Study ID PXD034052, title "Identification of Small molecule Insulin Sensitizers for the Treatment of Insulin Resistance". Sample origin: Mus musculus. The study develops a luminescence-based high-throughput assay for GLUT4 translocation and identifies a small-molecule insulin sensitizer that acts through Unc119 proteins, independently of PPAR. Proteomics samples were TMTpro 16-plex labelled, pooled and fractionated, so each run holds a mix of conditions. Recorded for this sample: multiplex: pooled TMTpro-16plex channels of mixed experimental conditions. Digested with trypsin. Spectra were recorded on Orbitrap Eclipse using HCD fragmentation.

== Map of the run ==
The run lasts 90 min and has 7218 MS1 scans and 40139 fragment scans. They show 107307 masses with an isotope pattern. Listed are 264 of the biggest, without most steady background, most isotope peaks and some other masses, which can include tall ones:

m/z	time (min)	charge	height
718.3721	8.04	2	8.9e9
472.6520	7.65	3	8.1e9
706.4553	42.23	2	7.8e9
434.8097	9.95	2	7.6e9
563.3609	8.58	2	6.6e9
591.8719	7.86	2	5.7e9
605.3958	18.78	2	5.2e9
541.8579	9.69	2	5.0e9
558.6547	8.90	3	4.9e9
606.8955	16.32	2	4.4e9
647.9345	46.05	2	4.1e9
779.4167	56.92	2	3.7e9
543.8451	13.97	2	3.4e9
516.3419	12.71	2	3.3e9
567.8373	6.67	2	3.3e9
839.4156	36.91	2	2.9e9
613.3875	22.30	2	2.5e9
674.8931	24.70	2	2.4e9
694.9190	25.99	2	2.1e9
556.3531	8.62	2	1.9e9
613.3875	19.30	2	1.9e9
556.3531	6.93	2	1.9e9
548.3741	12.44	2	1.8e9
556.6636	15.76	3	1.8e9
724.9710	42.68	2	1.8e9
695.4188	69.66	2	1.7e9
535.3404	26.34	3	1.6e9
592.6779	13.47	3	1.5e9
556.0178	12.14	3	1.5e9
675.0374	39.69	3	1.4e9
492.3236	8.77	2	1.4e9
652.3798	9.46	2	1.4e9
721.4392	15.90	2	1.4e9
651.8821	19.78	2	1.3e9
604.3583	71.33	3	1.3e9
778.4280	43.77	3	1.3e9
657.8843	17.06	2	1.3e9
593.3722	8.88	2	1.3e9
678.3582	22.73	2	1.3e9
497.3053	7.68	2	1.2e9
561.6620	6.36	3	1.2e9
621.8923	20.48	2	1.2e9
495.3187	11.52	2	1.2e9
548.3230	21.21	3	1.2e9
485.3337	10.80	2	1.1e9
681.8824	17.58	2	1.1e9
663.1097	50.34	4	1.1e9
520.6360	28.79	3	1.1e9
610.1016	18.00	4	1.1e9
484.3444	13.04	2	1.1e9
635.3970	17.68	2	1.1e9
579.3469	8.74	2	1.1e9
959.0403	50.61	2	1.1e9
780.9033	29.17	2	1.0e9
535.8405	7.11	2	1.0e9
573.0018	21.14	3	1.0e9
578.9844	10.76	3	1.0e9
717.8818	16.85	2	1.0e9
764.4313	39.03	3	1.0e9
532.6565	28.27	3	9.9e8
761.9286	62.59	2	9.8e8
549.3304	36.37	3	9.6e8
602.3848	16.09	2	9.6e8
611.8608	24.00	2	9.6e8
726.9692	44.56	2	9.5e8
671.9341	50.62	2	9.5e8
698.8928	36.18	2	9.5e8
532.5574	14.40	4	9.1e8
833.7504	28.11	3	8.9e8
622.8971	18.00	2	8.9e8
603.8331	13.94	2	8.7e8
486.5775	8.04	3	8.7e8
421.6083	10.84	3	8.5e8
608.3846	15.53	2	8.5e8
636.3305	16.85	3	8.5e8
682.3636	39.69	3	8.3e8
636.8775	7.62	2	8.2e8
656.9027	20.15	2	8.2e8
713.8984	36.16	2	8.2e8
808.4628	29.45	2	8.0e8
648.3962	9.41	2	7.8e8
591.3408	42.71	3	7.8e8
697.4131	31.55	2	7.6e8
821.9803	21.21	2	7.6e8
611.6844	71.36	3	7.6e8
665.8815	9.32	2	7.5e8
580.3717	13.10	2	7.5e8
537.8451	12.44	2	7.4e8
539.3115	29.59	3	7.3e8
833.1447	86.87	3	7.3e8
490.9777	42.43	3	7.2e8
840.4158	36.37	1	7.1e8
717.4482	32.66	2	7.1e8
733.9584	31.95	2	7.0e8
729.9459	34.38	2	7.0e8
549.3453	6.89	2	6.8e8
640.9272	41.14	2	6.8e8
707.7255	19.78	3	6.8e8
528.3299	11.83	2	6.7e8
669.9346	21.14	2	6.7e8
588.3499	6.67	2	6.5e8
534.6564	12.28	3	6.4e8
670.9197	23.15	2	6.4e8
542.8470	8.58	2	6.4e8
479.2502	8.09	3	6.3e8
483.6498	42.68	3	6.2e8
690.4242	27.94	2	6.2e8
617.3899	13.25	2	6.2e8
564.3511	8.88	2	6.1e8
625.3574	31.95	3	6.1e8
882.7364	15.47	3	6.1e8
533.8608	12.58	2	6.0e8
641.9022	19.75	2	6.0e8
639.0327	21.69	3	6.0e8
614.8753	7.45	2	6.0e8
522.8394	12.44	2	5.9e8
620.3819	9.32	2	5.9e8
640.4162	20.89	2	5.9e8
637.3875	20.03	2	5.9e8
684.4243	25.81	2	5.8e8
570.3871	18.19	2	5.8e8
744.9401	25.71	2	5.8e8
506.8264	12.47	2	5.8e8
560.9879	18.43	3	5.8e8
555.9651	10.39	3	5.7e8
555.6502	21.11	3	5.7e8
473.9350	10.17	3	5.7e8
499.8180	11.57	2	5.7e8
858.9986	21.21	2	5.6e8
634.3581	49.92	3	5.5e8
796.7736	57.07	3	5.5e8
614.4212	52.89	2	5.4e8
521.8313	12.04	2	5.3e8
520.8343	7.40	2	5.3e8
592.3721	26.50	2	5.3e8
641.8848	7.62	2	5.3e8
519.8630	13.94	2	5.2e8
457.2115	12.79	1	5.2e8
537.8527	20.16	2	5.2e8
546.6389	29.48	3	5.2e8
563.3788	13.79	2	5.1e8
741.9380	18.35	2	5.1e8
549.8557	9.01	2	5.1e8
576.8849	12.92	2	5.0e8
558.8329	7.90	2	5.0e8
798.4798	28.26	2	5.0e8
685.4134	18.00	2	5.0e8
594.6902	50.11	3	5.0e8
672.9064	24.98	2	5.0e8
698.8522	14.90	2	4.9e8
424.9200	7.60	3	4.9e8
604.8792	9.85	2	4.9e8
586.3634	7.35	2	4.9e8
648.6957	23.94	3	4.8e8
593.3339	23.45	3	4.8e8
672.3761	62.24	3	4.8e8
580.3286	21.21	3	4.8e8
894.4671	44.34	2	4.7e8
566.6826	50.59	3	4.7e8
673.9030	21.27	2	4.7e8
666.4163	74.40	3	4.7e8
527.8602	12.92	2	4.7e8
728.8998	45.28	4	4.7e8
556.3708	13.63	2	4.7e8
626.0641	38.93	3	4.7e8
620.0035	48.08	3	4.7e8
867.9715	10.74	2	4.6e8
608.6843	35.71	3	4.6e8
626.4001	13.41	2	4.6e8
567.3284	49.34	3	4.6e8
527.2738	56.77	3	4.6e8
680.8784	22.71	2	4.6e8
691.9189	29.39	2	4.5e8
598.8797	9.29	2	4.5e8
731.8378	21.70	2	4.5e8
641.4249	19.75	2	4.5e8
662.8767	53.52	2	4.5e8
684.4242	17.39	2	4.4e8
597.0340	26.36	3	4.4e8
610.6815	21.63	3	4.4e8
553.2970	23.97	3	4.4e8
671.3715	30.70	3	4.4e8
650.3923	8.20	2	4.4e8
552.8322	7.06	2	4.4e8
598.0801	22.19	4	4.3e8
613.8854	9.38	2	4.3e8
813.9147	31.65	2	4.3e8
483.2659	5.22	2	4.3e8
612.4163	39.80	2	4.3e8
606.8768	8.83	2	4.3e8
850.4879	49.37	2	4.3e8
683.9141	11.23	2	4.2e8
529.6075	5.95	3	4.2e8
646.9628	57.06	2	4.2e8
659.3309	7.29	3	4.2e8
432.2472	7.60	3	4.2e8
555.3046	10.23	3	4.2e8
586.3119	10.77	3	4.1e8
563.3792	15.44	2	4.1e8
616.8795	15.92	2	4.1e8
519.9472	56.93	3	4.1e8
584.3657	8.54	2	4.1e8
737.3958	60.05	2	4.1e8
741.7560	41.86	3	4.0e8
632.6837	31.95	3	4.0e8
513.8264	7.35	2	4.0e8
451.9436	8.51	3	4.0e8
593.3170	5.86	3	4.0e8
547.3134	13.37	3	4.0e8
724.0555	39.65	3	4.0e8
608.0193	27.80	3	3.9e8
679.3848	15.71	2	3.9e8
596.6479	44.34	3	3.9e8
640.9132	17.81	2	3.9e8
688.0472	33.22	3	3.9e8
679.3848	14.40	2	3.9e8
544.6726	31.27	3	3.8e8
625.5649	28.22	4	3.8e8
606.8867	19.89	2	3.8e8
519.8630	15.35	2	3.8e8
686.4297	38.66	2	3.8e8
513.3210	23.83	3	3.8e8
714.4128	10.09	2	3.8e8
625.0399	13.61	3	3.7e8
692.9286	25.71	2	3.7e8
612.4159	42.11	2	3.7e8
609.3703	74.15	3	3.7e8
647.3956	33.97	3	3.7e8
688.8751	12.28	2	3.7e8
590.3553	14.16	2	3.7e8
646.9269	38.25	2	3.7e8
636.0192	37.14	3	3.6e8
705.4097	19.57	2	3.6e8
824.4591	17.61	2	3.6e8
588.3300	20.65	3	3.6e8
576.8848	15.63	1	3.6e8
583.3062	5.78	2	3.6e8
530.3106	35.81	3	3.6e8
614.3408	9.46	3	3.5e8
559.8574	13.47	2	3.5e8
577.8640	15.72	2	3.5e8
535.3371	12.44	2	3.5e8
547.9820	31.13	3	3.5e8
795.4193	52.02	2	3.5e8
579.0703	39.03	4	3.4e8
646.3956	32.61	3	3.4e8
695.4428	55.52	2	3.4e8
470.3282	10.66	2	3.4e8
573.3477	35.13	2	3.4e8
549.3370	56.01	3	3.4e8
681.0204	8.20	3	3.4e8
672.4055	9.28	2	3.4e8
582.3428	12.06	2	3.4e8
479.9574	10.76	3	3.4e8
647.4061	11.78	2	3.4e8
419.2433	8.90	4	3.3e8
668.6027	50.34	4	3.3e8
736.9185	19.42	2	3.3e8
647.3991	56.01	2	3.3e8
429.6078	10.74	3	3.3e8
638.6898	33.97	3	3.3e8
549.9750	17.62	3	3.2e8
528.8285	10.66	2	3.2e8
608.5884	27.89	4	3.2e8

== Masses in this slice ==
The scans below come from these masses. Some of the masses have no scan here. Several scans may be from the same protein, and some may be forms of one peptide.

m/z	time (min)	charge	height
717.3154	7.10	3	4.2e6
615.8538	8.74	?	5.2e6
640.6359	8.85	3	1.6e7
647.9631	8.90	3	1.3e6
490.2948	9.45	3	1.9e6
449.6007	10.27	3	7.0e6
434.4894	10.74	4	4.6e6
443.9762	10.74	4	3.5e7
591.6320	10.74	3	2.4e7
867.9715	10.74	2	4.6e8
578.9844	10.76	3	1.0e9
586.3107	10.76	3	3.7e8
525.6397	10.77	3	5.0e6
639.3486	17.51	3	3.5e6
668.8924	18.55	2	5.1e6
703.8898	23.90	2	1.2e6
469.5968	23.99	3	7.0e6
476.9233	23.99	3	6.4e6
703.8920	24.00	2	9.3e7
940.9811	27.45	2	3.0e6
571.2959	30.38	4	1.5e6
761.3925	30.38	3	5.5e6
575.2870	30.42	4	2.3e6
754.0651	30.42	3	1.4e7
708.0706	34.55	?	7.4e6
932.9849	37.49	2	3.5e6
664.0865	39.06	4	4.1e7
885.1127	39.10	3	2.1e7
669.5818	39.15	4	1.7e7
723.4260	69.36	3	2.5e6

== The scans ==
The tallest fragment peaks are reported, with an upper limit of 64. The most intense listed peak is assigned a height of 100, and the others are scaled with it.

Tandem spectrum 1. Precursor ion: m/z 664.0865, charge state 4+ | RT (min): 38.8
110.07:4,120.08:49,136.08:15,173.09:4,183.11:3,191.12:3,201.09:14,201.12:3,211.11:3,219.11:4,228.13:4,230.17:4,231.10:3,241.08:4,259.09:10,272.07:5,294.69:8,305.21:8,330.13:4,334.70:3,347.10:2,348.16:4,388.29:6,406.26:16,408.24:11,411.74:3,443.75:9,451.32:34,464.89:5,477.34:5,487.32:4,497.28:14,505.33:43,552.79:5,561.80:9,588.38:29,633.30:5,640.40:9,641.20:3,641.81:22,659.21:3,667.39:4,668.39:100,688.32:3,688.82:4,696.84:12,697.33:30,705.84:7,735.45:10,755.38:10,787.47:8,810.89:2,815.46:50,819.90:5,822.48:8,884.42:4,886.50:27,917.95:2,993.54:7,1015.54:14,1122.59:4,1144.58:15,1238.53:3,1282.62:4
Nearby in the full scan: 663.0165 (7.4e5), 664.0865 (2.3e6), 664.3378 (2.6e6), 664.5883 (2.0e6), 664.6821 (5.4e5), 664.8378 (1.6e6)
Leading candidate: [TMTpro]-TVYFAEEVQC[Carbamidomethyl]EGNSFHK[TMTpro]
Posterior probability: 99%
Also possible: none in contention
Assigned peaks: y1 +K[TMTpro] = 451.32; y2 +H = 588.38; y2++ = 294.69; y3 +F = 735.45; y4 +S = 822.48; y4++ = 411.74; y6 +GN = 993.54; y6++ = 497.28; y7 +E = 1122.59; y7++ = 561.80; y8 +C[Carbamidomethyl] = 1282.62; y8++ = 641.81; y9++ +Q = 705.84; y10++ +V = 755.38; y11++ +E = 819.90; y12++ +E = 884.42; b1 +[TMTpro]-T = 406.26; b2 +V = 505.33; b3 +Y = 668.39; b4 +F = 815.46; b5 +A = 886.50; b6 +E = 1015.54; b7 +E = 1144.58; y7-H2O++ = 552.79; y8-NH3++ = 633.30; y9-H2O++ = 696.84; y9-NH3++ = 697.33; y11-H2O++ = 810.89; b2-H2O = 487.32; a2 = 477.34; a3 = 640.40; a4 = 787.47; int(AE-CO) = 173.09; int(FA-CO) = 191.12; int(AE) = 201.09; int(FA) = 219.11; int(VQ) = 228.13; int(EE-CO) = 231.10; int(EE-H2O) = 241.08; int(EE) = 259.09; int(AEE) = 330.13; int(C[Carbamidomethyl]EG) = 347.10; int(FAE) = 348.16; Imm-H = 110.07; Imm-F = 120.08; Imm-Y = 136.08; whole tag = 305.21

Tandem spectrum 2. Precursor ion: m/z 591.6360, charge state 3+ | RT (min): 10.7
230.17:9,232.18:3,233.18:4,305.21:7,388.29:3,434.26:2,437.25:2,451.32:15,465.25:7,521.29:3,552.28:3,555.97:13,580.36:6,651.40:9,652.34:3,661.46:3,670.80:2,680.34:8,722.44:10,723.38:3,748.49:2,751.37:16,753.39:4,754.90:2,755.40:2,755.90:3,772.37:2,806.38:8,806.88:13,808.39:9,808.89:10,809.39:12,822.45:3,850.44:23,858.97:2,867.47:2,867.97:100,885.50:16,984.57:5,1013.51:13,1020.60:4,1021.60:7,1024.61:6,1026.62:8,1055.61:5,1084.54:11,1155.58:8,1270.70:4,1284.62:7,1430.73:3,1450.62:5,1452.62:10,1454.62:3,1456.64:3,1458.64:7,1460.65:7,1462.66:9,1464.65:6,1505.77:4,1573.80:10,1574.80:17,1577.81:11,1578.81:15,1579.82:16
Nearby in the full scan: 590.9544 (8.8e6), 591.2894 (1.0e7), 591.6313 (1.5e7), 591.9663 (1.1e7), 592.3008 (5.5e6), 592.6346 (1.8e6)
Leading candidate: [TMTpro]-C[Carbamidomethyl]SQAVYAAEK[TMTpro] with a potassium ion in place of a proton (+37.956 Da); the site is not settled
Posterior probability: 90%
Also possible: none in contention
Assigned peaks: y1 +K[TMTpro] = 451.32; b1 +[TMTpro]-C[Carbamidomethyl] = 465.25; b2 +S = 552.28; b3 +Q = 680.34; b4 +A = 751.37; b5 +V = 850.44; b6 +Y = 1013.51; b7 +A = 1084.54; b8 +A = 1155.58; a1 = 437.25; a3 = 652.34; a4 = 723.38; a5 = 822.45; whole tag = 305.21

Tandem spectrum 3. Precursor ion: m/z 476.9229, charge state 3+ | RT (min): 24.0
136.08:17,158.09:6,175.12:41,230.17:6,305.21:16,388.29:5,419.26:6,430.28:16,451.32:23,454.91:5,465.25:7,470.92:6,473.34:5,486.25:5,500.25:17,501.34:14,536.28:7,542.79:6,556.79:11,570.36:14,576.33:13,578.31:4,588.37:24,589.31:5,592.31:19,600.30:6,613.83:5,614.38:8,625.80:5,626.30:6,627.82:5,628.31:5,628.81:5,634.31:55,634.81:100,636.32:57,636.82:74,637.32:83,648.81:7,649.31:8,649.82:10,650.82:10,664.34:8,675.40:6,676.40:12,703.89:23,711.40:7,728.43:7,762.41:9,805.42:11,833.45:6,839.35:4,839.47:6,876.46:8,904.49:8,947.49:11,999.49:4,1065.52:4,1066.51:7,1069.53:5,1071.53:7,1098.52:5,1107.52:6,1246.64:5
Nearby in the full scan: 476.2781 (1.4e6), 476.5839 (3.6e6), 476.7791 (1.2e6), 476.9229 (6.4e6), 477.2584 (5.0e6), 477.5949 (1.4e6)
Leading candidate: [TMTpro]-C[Carbamidomethyl]AAGLAELAAR with a sodium ion in place of a proton (+21.982 Da) (unlocalised)
Posterior probability: 40%
Also possible: none in contention
Assigned peaks: y1 +R = 175.12; y4 +LAA = 430.28; b1 +[TMTpro]-C[Carbamidomethyl] = 465.25; b2 +A = 536.28; b4 +AG = 664.34; b7 +LAE[Cation:Na] = 999.49; y1-NH3 = 158.09; y8-NH3 = 805.42; y9-NH3 = 876.46; y10-NH3 = 947.49; b3-H2O = 589.31; precursor-H2O+++ = 470.92; whole tag = 305.21

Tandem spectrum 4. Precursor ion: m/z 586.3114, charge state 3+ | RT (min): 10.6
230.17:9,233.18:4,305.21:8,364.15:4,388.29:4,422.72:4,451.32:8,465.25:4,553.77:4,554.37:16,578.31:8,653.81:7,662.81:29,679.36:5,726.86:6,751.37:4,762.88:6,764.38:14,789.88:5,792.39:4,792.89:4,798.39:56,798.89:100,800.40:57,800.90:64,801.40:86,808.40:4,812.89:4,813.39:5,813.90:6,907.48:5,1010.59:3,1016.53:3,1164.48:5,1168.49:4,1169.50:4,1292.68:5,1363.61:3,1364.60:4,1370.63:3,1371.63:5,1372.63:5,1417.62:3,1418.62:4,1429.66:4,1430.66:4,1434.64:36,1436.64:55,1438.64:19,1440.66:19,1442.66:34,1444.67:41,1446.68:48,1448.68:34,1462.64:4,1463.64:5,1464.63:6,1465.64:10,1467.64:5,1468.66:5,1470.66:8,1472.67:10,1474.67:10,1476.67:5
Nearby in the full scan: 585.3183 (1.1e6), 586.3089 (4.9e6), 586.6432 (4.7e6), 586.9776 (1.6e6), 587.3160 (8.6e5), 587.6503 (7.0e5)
Leading candidate: unassigned

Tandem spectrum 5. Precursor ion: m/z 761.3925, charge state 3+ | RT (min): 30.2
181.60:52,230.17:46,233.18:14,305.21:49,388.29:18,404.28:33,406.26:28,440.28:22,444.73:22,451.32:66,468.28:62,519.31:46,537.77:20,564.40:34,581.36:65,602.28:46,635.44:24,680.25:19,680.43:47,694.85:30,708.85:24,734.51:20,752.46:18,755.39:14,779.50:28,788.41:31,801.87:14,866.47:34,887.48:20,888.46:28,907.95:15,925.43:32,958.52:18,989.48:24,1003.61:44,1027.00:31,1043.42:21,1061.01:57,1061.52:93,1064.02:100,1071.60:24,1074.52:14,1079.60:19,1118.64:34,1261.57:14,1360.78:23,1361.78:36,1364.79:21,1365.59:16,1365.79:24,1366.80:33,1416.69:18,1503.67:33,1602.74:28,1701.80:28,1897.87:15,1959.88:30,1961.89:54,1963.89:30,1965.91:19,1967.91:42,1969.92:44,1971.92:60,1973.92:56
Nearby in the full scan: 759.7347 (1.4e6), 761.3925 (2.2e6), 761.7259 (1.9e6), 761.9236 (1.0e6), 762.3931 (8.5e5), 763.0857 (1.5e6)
Leading candidate: [TMTpro]-YLVVNADEGEPGTC[Carbamidomethyl]K[TMTpro] and a sodium ion in place of a proton (+21.982 Da), position not fixed by the fragments
Posterior probability: 90%
Also possible: none in contention
Assigned peaks: y1 +K[TMTpro] = 451.32; y5 = 866.47; y7 +GE[Cation:Na] = 1074.52; y7++ = 537.77; y8++ +E = 602.28; y11 +NAD = 1503.67; y12 +V = 1602.74; y12++ = 801.87; y13 +V = 1701.80; y14++ +L = 907.95; b1 +[TMTpro]-Y = 468.28; b2 +L = 581.36; b3 +V = 680.43; b4 +V = 779.50; b7 +NAD = 1079.60; b10 +EGE[Cation:Na] = 1416.69; a1 = 440.28; precursor-H2O+++ = 755.39; whole tag = 305.21

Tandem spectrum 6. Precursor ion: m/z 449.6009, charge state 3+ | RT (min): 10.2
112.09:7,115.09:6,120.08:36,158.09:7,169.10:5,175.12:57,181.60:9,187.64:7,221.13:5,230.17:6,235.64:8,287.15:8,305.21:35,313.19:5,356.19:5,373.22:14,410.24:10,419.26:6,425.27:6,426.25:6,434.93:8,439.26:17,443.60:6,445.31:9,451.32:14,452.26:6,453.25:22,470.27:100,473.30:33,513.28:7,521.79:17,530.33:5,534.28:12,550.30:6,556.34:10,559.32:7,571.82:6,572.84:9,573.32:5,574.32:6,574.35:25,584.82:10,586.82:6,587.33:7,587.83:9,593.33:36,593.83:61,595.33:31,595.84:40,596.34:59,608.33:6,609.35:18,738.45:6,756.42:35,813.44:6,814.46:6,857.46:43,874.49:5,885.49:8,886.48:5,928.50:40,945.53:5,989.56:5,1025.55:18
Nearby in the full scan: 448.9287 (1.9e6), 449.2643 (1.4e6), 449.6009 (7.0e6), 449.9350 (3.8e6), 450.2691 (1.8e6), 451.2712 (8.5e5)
Leading candidate: [TMTpro]-PATFRPPTR
Posterior probability: 99%
Also possible: none in contention
Assigned peaks: y1 +R = 175.12; y3 +PT = 373.22; y4 +P = 470.27; y4++ = 235.64; y7 +TFR = 874.49; y8 +A = 945.53; b2 +[TMTpro]-PA = 473.30; b3 +T = 574.35; b5++ +FR = 439.26; y1-NH3 = 158.09; y3-NH3 = 356.19; y4-H2O = 452.26; y4-NH3 = 453.25; y5-NH3 = 609.35; y6-NH3 = 756.42; y7-NH3 = 857.46; y8-NH3 = 928.50; b3-H2O = 556.34; a2 = 445.31; precursor-H2O+++ = 443.60; Imm-R-NH3 = 112.09; Imm-F = 120.08; whole tag = 305.21

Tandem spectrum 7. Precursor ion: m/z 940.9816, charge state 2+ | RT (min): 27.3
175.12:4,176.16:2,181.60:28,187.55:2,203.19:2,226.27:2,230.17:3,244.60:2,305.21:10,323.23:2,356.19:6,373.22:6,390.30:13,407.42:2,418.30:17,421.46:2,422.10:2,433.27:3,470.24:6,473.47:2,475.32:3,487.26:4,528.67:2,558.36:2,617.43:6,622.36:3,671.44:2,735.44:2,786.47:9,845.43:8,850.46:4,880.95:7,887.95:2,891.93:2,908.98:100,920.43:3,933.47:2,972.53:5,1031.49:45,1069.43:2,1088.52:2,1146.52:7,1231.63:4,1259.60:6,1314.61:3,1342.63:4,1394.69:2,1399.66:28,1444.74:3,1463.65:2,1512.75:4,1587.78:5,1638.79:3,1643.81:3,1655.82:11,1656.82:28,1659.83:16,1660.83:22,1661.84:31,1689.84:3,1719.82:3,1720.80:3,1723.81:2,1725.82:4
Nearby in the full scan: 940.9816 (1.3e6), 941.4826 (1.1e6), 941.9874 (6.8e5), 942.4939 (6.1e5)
Leading candidate: [TMTpro]-IGM[Oxidation]IDGEC[Carbamidomethyl]VVNPTR
Posterior probability: 99%
Also possible: none in contention
Assigned peaks: y1 +R = 175.12; y3 +PT = 373.22; y4 +N = 487.26; y7 +C[Carbamidomethyl]VV = 845.43; y9 +GE = 1031.49; y10 +D = 1146.52; y11 +I = 1259.60; y13 +GM[Oxidation] = 1463.65; b1 +[TMTpro]-I = 418.30; b2 +G = 475.32; b3 +M[Oxidation] = 622.36; b4 +I = 735.44; b5 +D = 850.46; b10 = 1394.69; y3-NH3 = 356.19; y4-NH3 = 470.24; y12-CH4SO = 1342.63; y13-CH4SO = 1399.66; b3-CH4SO = 558.36; b4-CH4SO = 671.44; b5-CH4SO = 786.47; b7-CH4SO = 972.53; b9-CH4SO = 1231.63; b11-CH4SO = 1444.74; b12-H2O = 1587.78; a1 = 390.30; precursor-CH4SO++ = 908.98; whole tag = 305.21

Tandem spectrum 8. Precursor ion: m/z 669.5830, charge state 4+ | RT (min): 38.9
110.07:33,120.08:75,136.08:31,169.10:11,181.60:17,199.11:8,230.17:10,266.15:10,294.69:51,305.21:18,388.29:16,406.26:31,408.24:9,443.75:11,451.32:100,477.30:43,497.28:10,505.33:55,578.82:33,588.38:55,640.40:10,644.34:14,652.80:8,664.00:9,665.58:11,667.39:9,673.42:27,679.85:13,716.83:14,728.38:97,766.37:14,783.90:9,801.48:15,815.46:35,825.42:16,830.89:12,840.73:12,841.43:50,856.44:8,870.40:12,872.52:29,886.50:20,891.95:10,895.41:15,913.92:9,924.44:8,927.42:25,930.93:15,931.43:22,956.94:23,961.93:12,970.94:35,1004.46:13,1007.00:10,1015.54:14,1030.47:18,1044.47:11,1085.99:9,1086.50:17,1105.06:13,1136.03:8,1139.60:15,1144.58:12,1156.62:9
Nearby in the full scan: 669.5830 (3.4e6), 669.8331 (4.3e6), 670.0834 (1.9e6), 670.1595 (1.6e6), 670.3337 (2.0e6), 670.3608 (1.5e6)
Relative to scan 1, the neutral mass is about 21.99 Da heavier. The peaks in common include scan 1's b2, b4, b5, b6, b7, y1, y2 and y2++. Moved by the same mass, divided by the ion's charge: that scan's y8++ to 652.80, y9++ to 716.83, y10++ to 766.37, y11++ to 830.89, y12++ to 895.41.
Leading candidate: [TMTpro]-TVYFAEEVQC[Carbamidomethyl]EGNSFHK[TMTpro], carrying a sodium ion in place of a proton (+21.982 Da) at an undetermined site
Posterior probability: 90%
Also possible: none in contention
Assigned peaks: y1 +K[TMTpro] = 451.32; y2 +H = 588.38; y2++ = 294.69; y8++ = 652.80; y9++ +Q = 716.83; y10++ +V = 766.37; y11++ +E = 830.89; y12++ +E = 895.41; y13++ +A = 930.93; y14++ +F = 1004.46; y15++ +Y = 1085.99; b1 +[TMTpro]-T = 406.26; b2 +V = 505.33; b4 +YF = 815.46; b5 +A = 886.50; b6 +E = 1015.54; b7 +E = 1144.58; a3 = 640.40; Imm-H = 110.07; Imm-F = 120.08; Imm-Y = 136.08; whole tag = 305.21; y13++ isotope = 931.43; y15++ isotope = 1086.50

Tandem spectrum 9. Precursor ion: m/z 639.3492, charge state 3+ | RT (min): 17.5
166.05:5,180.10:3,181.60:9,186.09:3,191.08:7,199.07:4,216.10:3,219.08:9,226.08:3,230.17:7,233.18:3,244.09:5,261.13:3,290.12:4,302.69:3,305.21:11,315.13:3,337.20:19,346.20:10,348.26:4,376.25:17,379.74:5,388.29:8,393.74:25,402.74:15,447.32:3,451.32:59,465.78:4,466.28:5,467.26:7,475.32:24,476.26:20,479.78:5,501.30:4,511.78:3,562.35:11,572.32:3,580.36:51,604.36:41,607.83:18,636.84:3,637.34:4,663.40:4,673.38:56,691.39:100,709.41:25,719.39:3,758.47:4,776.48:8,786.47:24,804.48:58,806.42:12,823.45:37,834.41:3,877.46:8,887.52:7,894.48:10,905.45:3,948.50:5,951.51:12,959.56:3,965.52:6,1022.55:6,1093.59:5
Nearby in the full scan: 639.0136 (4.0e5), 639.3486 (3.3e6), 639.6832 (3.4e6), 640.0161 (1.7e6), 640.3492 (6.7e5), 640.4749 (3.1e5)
Leading candidate: [TMTpro]-AVESLM[Oxidation]AANEEK[TMTpro]
Posterior probability: 99%
Also possible: none in contention
Assigned peaks: y1 +K[TMTpro] = 451.32; y2 +E = 580.36; y3 +E = 709.41; y4 +N = 823.45; y5 +A = 894.48; y6 +A = 965.52; b1 +[TMTpro]-A = 376.25; b2 +V = 475.32; b3 +E = 604.36; b4 +S = 691.39; b5 +L = 804.48; b6 +M[Oxidation] = 951.51; b7 +A = 1022.55; b8 +A = 1093.59; y2-H2O = 562.35; y3-H2O++ = 346.20; y4-NH3 = 806.42; y5-NH3 = 877.46; y6-NH3 = 948.50; b4-H2O = 673.38; b5-H2O = 786.47; b6-CH4SO = 887.52; a1 = 348.26; a2 = 447.32; a4 = 663.40; a5 = 776.48; int(AN) = 186.09; int(M[Oxidation]A-CO) = 191.08; int(NE-CO) = 216.10; int(M[Oxidation]A) = 219.08; int(NE-H2O) = 226.08; int(NE) = 244.09; int(LM[Oxidation]) = 261.13; int(M[Oxidation]AA) = 290.12; int(ANE) = 315.13; whole tag = 305.21

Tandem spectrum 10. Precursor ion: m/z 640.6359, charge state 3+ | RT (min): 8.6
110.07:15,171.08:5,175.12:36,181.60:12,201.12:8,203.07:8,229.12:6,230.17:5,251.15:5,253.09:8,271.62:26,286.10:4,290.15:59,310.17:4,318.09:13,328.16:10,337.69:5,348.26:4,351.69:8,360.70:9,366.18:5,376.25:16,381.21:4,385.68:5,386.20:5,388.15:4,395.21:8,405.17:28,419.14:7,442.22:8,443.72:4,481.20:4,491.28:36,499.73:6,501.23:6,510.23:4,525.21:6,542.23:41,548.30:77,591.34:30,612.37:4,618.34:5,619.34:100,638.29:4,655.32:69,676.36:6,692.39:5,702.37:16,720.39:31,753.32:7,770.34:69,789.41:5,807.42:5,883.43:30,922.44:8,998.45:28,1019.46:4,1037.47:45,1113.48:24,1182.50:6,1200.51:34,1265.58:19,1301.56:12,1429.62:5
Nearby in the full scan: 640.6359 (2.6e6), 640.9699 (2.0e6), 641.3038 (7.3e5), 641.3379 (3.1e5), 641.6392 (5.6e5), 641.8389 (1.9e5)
Leading candidate: [TMTpro]-ADGATSDDLDLHDDR
Posterior probability: 99%
Also possible: none in contention
Assigned peaks: y1 +R = 175.12; y2 +D = 290.15; y3 +D = 405.17; y4 +H = 542.23; y4++ = 271.62; y5 +L = 655.32; y5++ = 328.16; y6 +D = 770.34; y6++ = 385.68; y7 +L = 883.43; y7++ = 442.22; y8 +D = 998.45; y8++ = 499.73; y9 +D = 1113.48; y10 +S = 1200.51; y11 +T = 1301.56; y13 +GA = 1429.62; b1 +[TMTpro]-A = 376.25; b2 +D = 491.28; b3 +G = 548.30; b4 +A = 619.34; b5 +T = 720.39; b6 +S = 807.42; b7 +D = 922.44; b8 +D = 1037.47; b10 +LD = 1265.58; y3-NH3 = 388.15; y4-NH3 = 525.21; y5-NH3 = 638.29; y6-NH3 = 753.32; y10-H2O = 1182.50; b5-H2O = 702.37; b6-H2O = 789.41; b8-H2O = 1019.46; a1 = 348.26; a4 = 591.34; a5 = 692.39; int(DL-CO) = 201.12; int(SD) = 203.07; int(DL) = 229.12; int(LH) = 251.15; int(HD) = 253.09; int(SDD) = 318.09; int(DLH) = 366.18; int(TSDD) = 419.14; int(DLHD) = 481.20; Imm-H = 110.07

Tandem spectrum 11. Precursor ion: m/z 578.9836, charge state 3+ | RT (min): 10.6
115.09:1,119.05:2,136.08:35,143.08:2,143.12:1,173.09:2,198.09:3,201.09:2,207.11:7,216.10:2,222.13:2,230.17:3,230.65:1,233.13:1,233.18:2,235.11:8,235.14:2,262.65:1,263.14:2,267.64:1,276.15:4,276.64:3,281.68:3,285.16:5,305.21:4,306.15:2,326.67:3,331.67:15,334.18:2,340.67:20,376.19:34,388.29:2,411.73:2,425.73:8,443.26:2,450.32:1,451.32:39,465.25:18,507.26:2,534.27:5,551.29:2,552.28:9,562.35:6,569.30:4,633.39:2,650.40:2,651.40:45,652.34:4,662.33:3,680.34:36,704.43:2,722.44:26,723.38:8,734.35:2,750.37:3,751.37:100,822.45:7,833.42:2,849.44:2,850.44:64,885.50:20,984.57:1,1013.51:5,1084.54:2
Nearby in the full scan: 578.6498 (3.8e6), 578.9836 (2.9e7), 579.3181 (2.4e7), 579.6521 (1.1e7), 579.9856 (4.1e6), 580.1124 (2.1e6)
Relative to scan 2, this peptide measures about 37.96 Da lighter. The peaks in common include scan 2's b1, b2, b3, b4, b5, b6, b7 and y1.
Leading candidate: [TMTpro]-C[Carbamidomethyl]SQAVYAAEK[TMTpro]
Posterior probability: 99%
Also possible: none in contention
Assigned peaks: y1 +K[TMTpro] = 451.32; y3 +AE = 651.40; y4 +A = 722.44; y5 +Y = 885.50; y5++ = 443.26; y6 +V = 984.57; b1 +[TMTpro]-C[Carbamidomethyl] = 465.25; b2 +S = 552.28; b3 +Q = 680.34; b4 +A = 751.37; b5 +V = 850.44; b6 +Y = 1013.51; b7 +A = 1084.54; y2-H2O = 562.35; y2-H2O++ = 281.68; y3-H2O = 633.39; y4-H2O = 704.43; b2-H2O = 534.27; b3-H2O = 662.33; b4-NH3 = 734.35; b5-NH3 = 833.42; a3 = 652.34; a4 = 723.38; a5 = 822.45; int(AA-CO) = 115.09; int(AA) = 143.08; int(AE-CO) = 173.09; int(SQ-H2O) = 198.09; int(AE) = 201.09; int(YA-CO) = 207.11; int(SQ) = 216.10; int(YA) = 235.11; int(VY-CO) = 235.14; int(VY) = 263.14; int(YAA) = 306.15; int(AVY) = 334.18; Imm-Y = 136.08; whole tag = 305.21

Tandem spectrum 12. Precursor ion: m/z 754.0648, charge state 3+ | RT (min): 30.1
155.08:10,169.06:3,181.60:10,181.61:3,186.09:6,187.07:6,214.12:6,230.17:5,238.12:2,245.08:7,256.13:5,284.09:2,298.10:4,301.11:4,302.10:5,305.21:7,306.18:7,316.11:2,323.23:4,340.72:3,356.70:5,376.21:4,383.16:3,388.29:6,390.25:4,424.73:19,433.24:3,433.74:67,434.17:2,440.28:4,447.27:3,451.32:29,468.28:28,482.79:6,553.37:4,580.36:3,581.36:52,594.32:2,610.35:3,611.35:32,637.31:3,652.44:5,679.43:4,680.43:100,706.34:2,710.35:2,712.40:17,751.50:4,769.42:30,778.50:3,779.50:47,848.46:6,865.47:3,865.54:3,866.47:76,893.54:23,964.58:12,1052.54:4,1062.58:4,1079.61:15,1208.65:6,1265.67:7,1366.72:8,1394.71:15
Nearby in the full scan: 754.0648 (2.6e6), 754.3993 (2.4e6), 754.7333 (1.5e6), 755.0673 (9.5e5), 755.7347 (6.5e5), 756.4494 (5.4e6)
Relative to scan 5, the neutral mass is about 21.98 Da lighter. The peaks in common include that scan's b1, b2, b3, b4, b7, y1 and y5. Moved by the same mass: scan 5's b10 to 1394.71, y7 to 1052.54.
Leading candidate: [TMTpro]-YLVVNADEGEPGTC[Carbamidomethyl]K[TMTpro]
Posterior probability: 99%
Also possible: none in contention
Assigned peaks: y1 +K[TMTpro] = 451.32; y2 +C[Carbamidomethyl] = 611.35; y2++ = 306.18; y3 +T = 712.40; y3++ = 356.70; y4 +G = 769.42; y5 +P = 866.47; y5++ = 433.74; y7 +GE = 1052.54; b1 +[TMTpro]-Y = 468.28; b2 +L = 581.36; b3 +V = 680.43; b4 +V = 779.50; b5 +N = 893.54; b6 +A = 964.58; b7 +D = 1079.61; b8 +E = 1208.65; b9 +G = 1265.67; b10 +E = 1394.71; y2-NH3 = 594.32; y4-H2O++ = 376.21; y5-H2O = 848.46; y5-H2O++ = 424.73; b7-NH3 = 1062.58; a1 = 440.28; a2 = 553.37; a3 = 652.44; a4 = 751.50; a5 = 865.54; a10 = 1366.72; int(PG) = 155.08; int(NA) = 186.09; int(AD) = 187.07; int(VN) = 214.12; int(PGT-H2O) = 238.12; int(DE) = 245.08; int(PGT) = 256.13; int(DEG-H2O) = 284.09; int(ADE-H2O) = 298.10; int(NAD) = 301.11; int(DEG) = 302.10; int(ADE) = 316.11; whole tag = 305.21

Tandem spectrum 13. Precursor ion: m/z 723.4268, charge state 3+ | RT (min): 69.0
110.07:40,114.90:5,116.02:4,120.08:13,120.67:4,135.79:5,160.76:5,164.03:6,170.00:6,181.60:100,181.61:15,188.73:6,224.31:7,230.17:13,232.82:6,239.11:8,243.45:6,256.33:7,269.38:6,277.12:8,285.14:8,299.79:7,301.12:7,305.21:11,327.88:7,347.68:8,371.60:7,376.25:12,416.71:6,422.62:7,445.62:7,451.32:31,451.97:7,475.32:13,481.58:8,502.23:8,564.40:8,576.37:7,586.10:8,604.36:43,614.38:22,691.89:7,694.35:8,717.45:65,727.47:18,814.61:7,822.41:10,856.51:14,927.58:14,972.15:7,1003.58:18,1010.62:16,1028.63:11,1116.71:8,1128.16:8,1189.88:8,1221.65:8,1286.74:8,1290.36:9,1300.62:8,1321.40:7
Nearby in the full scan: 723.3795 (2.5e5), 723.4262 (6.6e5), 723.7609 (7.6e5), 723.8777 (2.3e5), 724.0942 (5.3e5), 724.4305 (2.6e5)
Leading candidate: [TMTpro]-AVELPLTHFELYK[TMTpro]
Posterior probability: 99%
Also possible: none in contention
Assigned peaks: y1 +K[TMTpro] = 451.32; y2 +Y = 614.38; y3 +L = 727.47; y4 +E = 856.51; y5 +F = 1003.58; b1 +[TMTpro]-A = 376.25; b2 +V = 475.32; b3 +E = 604.36; b4 +L = 717.45; b6 +PL = 927.58; b7 +T = 1028.63; b7-H2O = 1010.62; a3 = 576.37; int(TH) = 239.11; int(FE) = 277.12; int(HF) = 285.14; Imm-H = 110.07; Imm-F = 120.08; whole tag = 305.21

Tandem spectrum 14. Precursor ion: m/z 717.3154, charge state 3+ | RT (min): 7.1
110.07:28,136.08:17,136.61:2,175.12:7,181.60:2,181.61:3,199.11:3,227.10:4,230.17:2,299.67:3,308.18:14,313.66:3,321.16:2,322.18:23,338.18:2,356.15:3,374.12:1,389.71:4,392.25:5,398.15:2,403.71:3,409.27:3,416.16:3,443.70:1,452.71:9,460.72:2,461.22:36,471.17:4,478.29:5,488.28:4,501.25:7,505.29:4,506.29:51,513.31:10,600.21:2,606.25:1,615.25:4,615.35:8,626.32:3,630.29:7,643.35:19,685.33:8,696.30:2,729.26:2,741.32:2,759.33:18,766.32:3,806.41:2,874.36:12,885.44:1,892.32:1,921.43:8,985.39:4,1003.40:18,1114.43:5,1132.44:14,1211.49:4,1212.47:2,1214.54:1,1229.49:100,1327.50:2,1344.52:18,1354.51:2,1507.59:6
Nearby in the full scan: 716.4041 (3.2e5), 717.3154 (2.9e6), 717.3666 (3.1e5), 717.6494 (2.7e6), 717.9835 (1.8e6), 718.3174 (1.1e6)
Leading candidate: [TMTpro]-SNHYDPEEDEEYYR
Posterior probability: 99%
Also possible: none in contention
Assigned peaks: y1 +R = 175.12; y2 +Y = 338.18; y3 +Y = 501.25; y4 +E = 630.29; y5 +E = 759.33; y6 +D = 874.36; y7 +E = 1003.40; y8 +E = 1132.44; y9 +P = 1229.49; y9++ = 615.25; y10 +D = 1344.52; y11 +Y = 1507.59; b1 +[TMTpro]-S = 392.25; b2 +N = 506.29; b3 +H = 643.35; b3++ = 322.18; b4 +Y = 806.41; b4++ = 403.71; b5 +D = 921.43; b5++ = 461.22; b9++ = 696.30; y2-NH3 = 321.16; y5-H2O = 741.32; y7-H2O = 985.39; y8-H2O = 1114.43; y9-H2O = 1211.49; y9-NH3 = 1212.47; y9-H2O++ = 606.25; y10-NH3 = 1327.50; b2-H2O = 488.28; b3-NH3 = 626.32; b3-NH3++ = 313.66; b5-NH3++ = 452.71; a2 = 478.29; a3 = 615.35; int(PE-CO) = 199.11; int(PE) = 227.10; int(PEE) = 356.15; int(EED) = 374.12; int(HYD) = 416.16; int(DPEE) = 471.17; int(PEEDE) = 600.21; int(PEEDEE) = 729.26; Imm-H = 110.07; Imm-Y = 136.08

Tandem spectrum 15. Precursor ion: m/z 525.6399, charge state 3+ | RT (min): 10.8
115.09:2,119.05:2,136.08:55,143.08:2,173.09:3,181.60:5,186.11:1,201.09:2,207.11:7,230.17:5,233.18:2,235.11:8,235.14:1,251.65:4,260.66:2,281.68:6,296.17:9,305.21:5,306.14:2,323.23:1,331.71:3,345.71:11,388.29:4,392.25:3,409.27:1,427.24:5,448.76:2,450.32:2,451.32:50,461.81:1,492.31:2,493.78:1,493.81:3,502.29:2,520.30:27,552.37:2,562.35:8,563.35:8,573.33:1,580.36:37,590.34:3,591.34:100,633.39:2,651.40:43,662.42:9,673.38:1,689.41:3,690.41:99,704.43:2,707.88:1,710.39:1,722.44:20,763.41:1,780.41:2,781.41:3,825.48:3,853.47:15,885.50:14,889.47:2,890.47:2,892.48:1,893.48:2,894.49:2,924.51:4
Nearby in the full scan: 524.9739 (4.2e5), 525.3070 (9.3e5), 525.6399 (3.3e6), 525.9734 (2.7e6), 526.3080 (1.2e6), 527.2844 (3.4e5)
Against scan 11, the neutral mass is about 160.03 Da lighter. The two peak together, so the shorter may have broken off the longer in the ion source. The peaks in common include scan 11's y1, y3, y4 and y5. Moved by the same mass: scan 11's b2 to 392.25 (b1 here), b3 to 520.30 (b2 here), b4 to 591.34 (b3 here), b5 to 690.41 (b4 here), b6 to 853.47 (b5 here).
Leading candidate: [TMTpro]-SQAVYAAEK[TMTpro]
Posterior probability: 99%
Also possible: none in contention
Assigned peaks: y1 +K[TMTpro] = 451.32; y2 +E = 580.36; y3 +A = 651.40; y4 +A = 722.44; y5 +Y = 885.50; b1 +[TMTpro]-S = 392.25; b2 +Q = 520.30; b3 +A = 591.34; b4 +V = 690.41; b5 +Y = 853.47; b6 +A = 924.51; y2-H2O = 562.35; y2-H2O++ = 281.68; y3-H2O = 633.39; y4-H2O = 704.43; b2-H2O = 502.29; b3-H2O = 573.33; b4-NH3 = 673.38; a2 = 492.31; a3 = 563.35; a4 = 662.42; a5 = 825.48; int(AA-CO) = 115.09; int(AA) = 143.08; int(AE-CO) = 173.09; int(AE) = 201.09; int(YA-CO) = 207.11; int(YA) = 235.11; int(YAA) = 306.14; Imm-Y = 136.08; whole tag = 305.21

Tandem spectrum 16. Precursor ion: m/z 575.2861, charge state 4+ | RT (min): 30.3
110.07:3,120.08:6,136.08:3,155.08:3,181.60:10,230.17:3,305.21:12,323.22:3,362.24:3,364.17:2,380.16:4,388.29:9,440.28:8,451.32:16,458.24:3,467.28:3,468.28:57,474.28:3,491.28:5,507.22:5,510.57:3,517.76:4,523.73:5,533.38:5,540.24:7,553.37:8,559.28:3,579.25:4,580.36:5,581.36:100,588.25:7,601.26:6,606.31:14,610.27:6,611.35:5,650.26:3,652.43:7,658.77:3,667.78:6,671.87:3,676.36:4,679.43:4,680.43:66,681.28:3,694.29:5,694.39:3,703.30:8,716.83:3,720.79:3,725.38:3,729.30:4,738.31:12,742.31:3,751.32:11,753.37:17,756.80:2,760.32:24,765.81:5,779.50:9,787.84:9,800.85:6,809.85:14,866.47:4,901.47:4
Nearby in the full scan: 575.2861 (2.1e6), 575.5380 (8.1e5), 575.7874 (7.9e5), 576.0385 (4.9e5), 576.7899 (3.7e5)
Relative to scan 12, the neutral mass is about 37.94 Da heavier. Shared peaks include that scan's b1, b2, b3, b4, y1, y2 and y5.
Leading candidate: [TMTpro]-YLVVNADEGEPGTC[Carbamidomethyl]K[TMTpro], carrying a calcium ion in place of two protons (+37.947 Da) at an undetermined site
Posterior probability: 90%
Also possible: none in contention
Assigned peaks: y1 +K[TMTpro] = 451.32; y2 +C[Carbamidomethyl] = 611.35; y5 +PGT = 866.47; y8++ +EGE[Cation:Ca] = 610.27; y9++ +D = 667.78; y10++ +A = 703.30; y11++ +N = 760.32; y12++ +V = 809.85; b1 +[TMTpro]-Y = 468.28; b2 +L = 581.36; b3 +V = 680.43; b4 +V = 779.50; y3-H2O = 694.39; y8-H2O++ = 601.26; y9-H2O++ = 658.77; y10-H2O++ = 694.29; y11-H2O++ = 751.32; y12-H2O++ = 800.85; a1 = 440.28; a2 = 553.37; a3 = 652.43; int(PG) = 155.08; Imm-Y = 136.08; whole tag = 305.21

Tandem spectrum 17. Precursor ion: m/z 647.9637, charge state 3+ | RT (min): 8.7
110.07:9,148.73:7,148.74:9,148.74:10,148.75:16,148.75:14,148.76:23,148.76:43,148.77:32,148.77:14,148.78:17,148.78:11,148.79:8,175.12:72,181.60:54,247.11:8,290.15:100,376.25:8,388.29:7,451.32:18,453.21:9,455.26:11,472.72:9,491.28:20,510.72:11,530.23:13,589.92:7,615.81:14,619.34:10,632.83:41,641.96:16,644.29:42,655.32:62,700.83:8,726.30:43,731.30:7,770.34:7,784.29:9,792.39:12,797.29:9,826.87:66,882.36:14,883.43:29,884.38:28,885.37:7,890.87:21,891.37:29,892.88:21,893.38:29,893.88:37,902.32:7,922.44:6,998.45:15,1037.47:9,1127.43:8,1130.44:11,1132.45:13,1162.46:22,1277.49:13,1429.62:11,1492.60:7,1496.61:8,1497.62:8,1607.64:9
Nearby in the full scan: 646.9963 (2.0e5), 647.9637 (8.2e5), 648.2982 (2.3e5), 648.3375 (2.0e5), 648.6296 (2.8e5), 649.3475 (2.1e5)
Leading candidate: none found

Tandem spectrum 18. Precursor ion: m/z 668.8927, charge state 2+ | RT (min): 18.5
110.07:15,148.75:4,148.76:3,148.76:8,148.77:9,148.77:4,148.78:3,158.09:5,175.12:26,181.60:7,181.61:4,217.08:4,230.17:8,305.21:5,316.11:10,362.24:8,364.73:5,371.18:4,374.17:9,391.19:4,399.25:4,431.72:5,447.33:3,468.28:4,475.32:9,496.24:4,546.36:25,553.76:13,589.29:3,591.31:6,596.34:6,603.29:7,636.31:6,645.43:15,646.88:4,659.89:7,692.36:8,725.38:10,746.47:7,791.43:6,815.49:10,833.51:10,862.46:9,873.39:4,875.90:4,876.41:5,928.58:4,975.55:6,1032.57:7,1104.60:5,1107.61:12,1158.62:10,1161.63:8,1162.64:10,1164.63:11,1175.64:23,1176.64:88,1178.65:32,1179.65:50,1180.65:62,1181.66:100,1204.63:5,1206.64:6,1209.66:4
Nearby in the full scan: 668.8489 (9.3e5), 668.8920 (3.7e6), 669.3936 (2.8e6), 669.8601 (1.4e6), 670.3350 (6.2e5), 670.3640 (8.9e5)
Leading candidate: [TMTpro]-GLAVTSISER
Posterior probability: 99%
Also possible: none in contention
Assigned peaks: y1 +R = 175.12; y3 +SE = 391.19; y5 +SI = 591.31; y6 +T = 692.36; y7 +V = 791.43; y8 +A = 862.46; y9 +L = 975.55; b1 +[TMTpro]-G = 362.24; b2 +L = 475.32; b3 +A = 546.36; b4 +V = 645.43; b5 +T = 746.47; b6 +S = 833.51; y1-NH3 = 158.09; y3-NH3 = 374.17; b6-H2O = 815.49; b7-H2O = 928.58; a2 = 447.33; precursor-H2O++ = 659.89; whole tag = 305.21

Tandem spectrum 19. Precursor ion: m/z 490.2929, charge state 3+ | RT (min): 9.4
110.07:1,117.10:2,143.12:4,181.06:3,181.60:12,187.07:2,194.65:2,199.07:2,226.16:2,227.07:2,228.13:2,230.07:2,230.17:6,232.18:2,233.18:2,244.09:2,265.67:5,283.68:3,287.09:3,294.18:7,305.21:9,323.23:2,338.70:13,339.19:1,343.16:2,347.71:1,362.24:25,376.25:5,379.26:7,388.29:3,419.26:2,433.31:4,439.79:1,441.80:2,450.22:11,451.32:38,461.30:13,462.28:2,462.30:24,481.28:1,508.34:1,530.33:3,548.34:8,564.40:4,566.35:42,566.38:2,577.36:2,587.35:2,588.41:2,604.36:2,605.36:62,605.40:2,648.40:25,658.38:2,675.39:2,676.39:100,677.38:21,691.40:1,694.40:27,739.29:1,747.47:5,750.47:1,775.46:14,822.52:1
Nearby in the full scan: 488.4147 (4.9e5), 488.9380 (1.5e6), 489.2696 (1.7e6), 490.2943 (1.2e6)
Leading candidate: [TMTpro]-GVSGAVQDK[TMTpro]
Posterior probability: 99%
Also possible: none in contention
Assigned peaks: y1 +K[TMTpro] = 451.32; y1++ = 226.16; y2 +D = 566.35; y2++ = 283.68; y3 +Q = 694.40; y3++ = 347.71; b1 +[TMTpro]-G = 362.24; b2 +V = 461.30; b3 +S = 548.34; b4 +G = 605.36; b5 +A = 676.39; b6 +V = 775.46; y3-NH3 = 677.38; y3-H2O++ = 338.70; y3-NH3++ = 339.19; b3-H2O = 530.33; b4-H2O = 587.35; b5-H2O = 658.38; a2 = 433.31; a4 = 577.36; a5 = 648.40; a6 = 747.47; int(VQ) = 228.13; int(QD) = 244.09; int(VQD) = 343.16; whole tag = 305.21

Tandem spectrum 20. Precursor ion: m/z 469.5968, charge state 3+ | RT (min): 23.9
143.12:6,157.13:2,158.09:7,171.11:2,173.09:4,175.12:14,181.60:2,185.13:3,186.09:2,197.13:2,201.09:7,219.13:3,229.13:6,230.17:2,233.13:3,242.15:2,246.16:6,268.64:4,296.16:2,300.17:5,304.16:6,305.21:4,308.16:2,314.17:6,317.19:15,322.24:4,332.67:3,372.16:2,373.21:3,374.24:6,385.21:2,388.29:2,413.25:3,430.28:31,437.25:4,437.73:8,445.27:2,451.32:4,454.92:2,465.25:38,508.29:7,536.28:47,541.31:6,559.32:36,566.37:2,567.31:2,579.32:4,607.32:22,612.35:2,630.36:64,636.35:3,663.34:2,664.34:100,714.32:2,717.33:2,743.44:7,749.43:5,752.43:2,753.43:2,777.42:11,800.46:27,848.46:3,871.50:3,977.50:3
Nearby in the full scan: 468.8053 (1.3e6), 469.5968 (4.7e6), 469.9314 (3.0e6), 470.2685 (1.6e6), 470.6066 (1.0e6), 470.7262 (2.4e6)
Leading candidate: [TMTpro]-C[Carbamidomethyl]AAGLAELAAR
Posterior probability: 99%
Also possible: none in contention
Assigned peaks: y1 +R = 175.12; y2 +A = 246.16; y3 +A = 317.19; y4 +L = 430.28; y5 +E = 559.32; y6 +A = 630.36; y7 +L = 743.44; y8 +G = 800.46; y9 +A = 871.50; b1 +[TMTpro]-C[Carbamidomethyl] = 465.25; b2 +A = 536.28; b3 +A = 607.32; b4 +G = 664.34; b5 +L = 777.42; b6 +A = 848.46; b7 +E = 977.50; y1-NH3 = 158.09; y2-NH3 = 229.13; y3-NH3 = 300.17; y4-NH3 = 413.25; y5-H2O = 541.31; y6-H2O = 612.35; a1 = 437.25; a2 = 508.29; a3 = 579.32; a4 = 636.35; a5 = 749.43; int(GL-CO) = 143.12; int(LA-CO) = 157.13; int(GL) = 171.11; int(AE-CO) = 173.09; int(LA) = 185.13; int(AE) = 201.09; int(AGL) = 242.15; int(LAE-H2O) = 296.16; int(LAE) = 314.17; int(AELA) = 385.21; whole tag = 305.21

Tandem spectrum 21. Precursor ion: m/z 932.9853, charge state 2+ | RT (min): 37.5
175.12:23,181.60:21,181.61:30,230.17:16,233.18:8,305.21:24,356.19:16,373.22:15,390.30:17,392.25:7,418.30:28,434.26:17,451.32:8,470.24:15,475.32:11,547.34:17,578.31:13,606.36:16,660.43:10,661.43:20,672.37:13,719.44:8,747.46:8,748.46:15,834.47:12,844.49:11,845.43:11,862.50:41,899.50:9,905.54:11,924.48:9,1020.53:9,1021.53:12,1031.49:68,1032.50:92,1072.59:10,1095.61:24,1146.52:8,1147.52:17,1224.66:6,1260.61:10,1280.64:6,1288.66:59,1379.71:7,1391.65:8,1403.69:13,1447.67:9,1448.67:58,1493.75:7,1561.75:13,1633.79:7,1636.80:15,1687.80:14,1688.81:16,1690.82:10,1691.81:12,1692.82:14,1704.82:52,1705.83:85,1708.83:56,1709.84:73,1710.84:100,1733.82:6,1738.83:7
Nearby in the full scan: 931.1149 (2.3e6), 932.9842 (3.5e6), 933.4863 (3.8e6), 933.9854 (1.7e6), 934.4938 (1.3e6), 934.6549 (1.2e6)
Relative to scan 7, this peptide measures about 15.99 Da lighter. The peaks in common include scan 7's b1, b2, y1, y3, y7, y9 and y10. Moved by the same mass: that scan's b3 to 606.36, b4 to 719.44, b5 to 834.47, y13 to 1447.67.
Leading candidate: [TMTpro]-IGMIDGEC[Carbamidomethyl]VVNPTR
Posterior probability: 99%
Also possible: none in contention
Assigned peaks: y1 +R = 175.12; y3 +PT = 373.22; y7 = 845.43; y9 +GE = 1031.49; y10 +D = 1146.52; y13 +GMI = 1447.67; b1 +[TMTpro]-I = 418.30; b2 +G = 475.32; b3 +M = 606.36; b4 +I = 719.44; b5 +D = 834.47; b7 +GE = 1020.53; y3-NH3 = 356.19; y4-NH3 = 470.24; a1 = 390.30; whole tag = 305.21

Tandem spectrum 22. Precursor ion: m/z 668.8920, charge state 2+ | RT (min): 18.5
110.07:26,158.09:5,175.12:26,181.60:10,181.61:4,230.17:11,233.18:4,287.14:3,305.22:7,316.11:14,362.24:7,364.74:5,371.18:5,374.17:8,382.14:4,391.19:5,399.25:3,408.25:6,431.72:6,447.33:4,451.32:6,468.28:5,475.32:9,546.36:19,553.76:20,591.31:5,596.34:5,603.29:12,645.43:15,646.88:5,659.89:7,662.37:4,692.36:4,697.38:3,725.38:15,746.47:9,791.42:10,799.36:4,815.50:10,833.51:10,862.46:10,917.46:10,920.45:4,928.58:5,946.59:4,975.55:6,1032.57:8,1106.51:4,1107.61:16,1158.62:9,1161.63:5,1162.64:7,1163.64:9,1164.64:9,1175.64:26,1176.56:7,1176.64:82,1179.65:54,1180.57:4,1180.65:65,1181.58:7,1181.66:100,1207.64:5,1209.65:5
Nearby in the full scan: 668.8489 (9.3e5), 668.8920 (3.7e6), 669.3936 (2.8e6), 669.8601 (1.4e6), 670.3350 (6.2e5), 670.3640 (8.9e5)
Same precursor as scan 18 and at about the same time. The peaks in common include scan 18's b6, y1, y3, y5, y6, y7, y8 and y9.
Leading candidate: [TMTpro]-GLAVTSISER
Posterior probability: 99%
Also possible: none in contention
Assigned peaks: y1 +R = 175.12; y3 +SE = 391.19; y5 +SI = 591.31; y6 +T = 692.36; y7 +V = 791.42; y8 +A = 862.46; y9 +L = 975.55; b1 +[TMTpro]-G = 362.24; b2 +L = 475.32; b3 +A = 546.36; b4 +V = 645.43; b5 +T = 746.47; b6 +S = 833.51; b7 +I = 946.59; y1-NH3 = 158.09; y2-NH3 = 287.14; y3-NH3 = 374.17; b6-H2O = 815.50; b7-H2O = 928.58; a2 = 447.33; precursor-H2O++ = 659.89; whole tag = 305.22

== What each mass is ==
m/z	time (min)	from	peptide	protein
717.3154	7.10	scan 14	[TMTpro]-SNHYDPEEDEEYYR	Tjp1
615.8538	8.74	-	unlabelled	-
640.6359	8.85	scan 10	[TMTpro]-ADGATSDDLDLHDDR	Tjp1
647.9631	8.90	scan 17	unlabelled	-
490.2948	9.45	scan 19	[TMTpro]-GVSGAVQDK[TMTpro]	Impdh2
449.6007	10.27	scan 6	[TMTpro]-PATFRPPTR	Tjp1
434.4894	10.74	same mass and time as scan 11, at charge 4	[TMTpro]-C[Carbamidomethyl]SQAVYAAEK[TMTpro]	Csrp1
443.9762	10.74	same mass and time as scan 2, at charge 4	[TMTpro]-C[Carbamidomethyl]SQAVYAAEK[TMTpro] with a potassium ion in place of a proton (+37.956 Da) (unlocalised)	Csrp1
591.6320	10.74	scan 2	[TMTpro]-C[Carbamidomethyl]SQAVYAAEK[TMTpro], carrying a potassium ion in place of a proton (+37.956 Da) at an undetermined site	Csrp1
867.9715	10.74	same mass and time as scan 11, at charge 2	[TMTpro]-C[Carbamidomethyl]SQAVYAAEK[TMTpro]	Csrp1
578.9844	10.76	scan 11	[TMTpro]-C[Carbamidomethyl]SQAVYAAEK[TMTpro]	Csrp1
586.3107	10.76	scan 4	unlabelled	-
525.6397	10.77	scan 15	[TMTpro]-SQAVYAAEK[TMTpro]	Csrp1
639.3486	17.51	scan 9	[TMTpro]-AVESLM[Oxidation]AANEEK[TMTpro]	Ppfibp1
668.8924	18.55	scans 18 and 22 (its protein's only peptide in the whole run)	[TMTpro]-GLAVTSISER	Bod1l (rests on one peptide)
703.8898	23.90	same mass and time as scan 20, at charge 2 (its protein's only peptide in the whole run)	[TMTpro]-C[Carbamidomethyl]AAGLAELAAR	Gps1 (rests on one peptide)
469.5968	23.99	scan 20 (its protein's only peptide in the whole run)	[TMTpro]-C[Carbamidomethyl]AAGLAELAAR	Gps1 (rests on one peptide)
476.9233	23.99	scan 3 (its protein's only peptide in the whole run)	[TMTpro]-C[Carbamidomethyl]AAGLAELAAR, carrying a sodium ion in place of a proton (+21.982 Da) at an undetermined site (only a guess)	Gps1, if the peptide is right (rests on one peptide)
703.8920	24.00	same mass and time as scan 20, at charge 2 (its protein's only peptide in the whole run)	[TMTpro]-C[Carbamidomethyl]AAGLAELAAR	Gps1 (rests on one peptide)
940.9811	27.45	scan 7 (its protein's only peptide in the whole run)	[TMTpro]-IGM[Oxidation]IDGEC[Carbamidomethyl]VVNPTR	Pnpt1 (rests on one peptide)
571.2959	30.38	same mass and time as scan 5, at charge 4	[TMTpro]-YLVVNADEGEPGTC[Carbamidomethyl]K[TMTpro] + a sodium ion in place of a proton (+21.982 Da) (site open)	Ndufv1
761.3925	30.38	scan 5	[TMTpro]-YLVVNADEGEPGTC[Carbamidomethyl]K[TMTpro] + a sodium ion in place of a proton (+21.982 Da) (site open)	Ndufv1
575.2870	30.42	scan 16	[TMTpro]-YLVVNADEGEPGTC[Carbamidomethyl]K[TMTpro] with a calcium ion in place of two protons (+37.947 Da) (unlocalised)	Ndufv1
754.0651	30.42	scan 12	[TMTpro]-YLVVNADEGEPGTC[Carbamidomethyl]K[TMTpro]	Ndufv1
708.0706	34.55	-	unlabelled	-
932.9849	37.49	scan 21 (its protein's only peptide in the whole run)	[TMTpro]-IGMIDGEC[Carbamidomethyl]VVNPTR	Pnpt1 (rests on one peptide)
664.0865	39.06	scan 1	[TMTpro]-TVYFAEEVQC[Carbamidomethyl]EGNSFHK[TMTpro]	Csrp1
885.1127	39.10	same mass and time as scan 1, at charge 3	[TMTpro]-TVYFAEEVQC[Carbamidomethyl]EGNSFHK[TMTpro]	Csrp1
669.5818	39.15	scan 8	[TMTpro]-TVYFAEEVQC[Carbamidomethyl]EGNSFHK[TMTpro] with a sodium ion in place of a proton (+21.982 Da); the site is not settled	Csrp1
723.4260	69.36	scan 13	[TMTpro]-AVELPLTHFELYK[TMTpro]	Psmc4

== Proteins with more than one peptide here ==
- Scans 1, 2, 8, 11 and 15: 3 peptides of Cysteine and glycine-rich protein 1 (Csrp1, P97315). These scans cover residues 16-32 and 122-131 of its 193 residues.
- Scans 6, 10 and 14: 3 peptides of Tight junction protein 1 (Tjp1, P39447). These scans cover residues 805-819, 1342-1355 and 1480-1488 of its 1745 residues.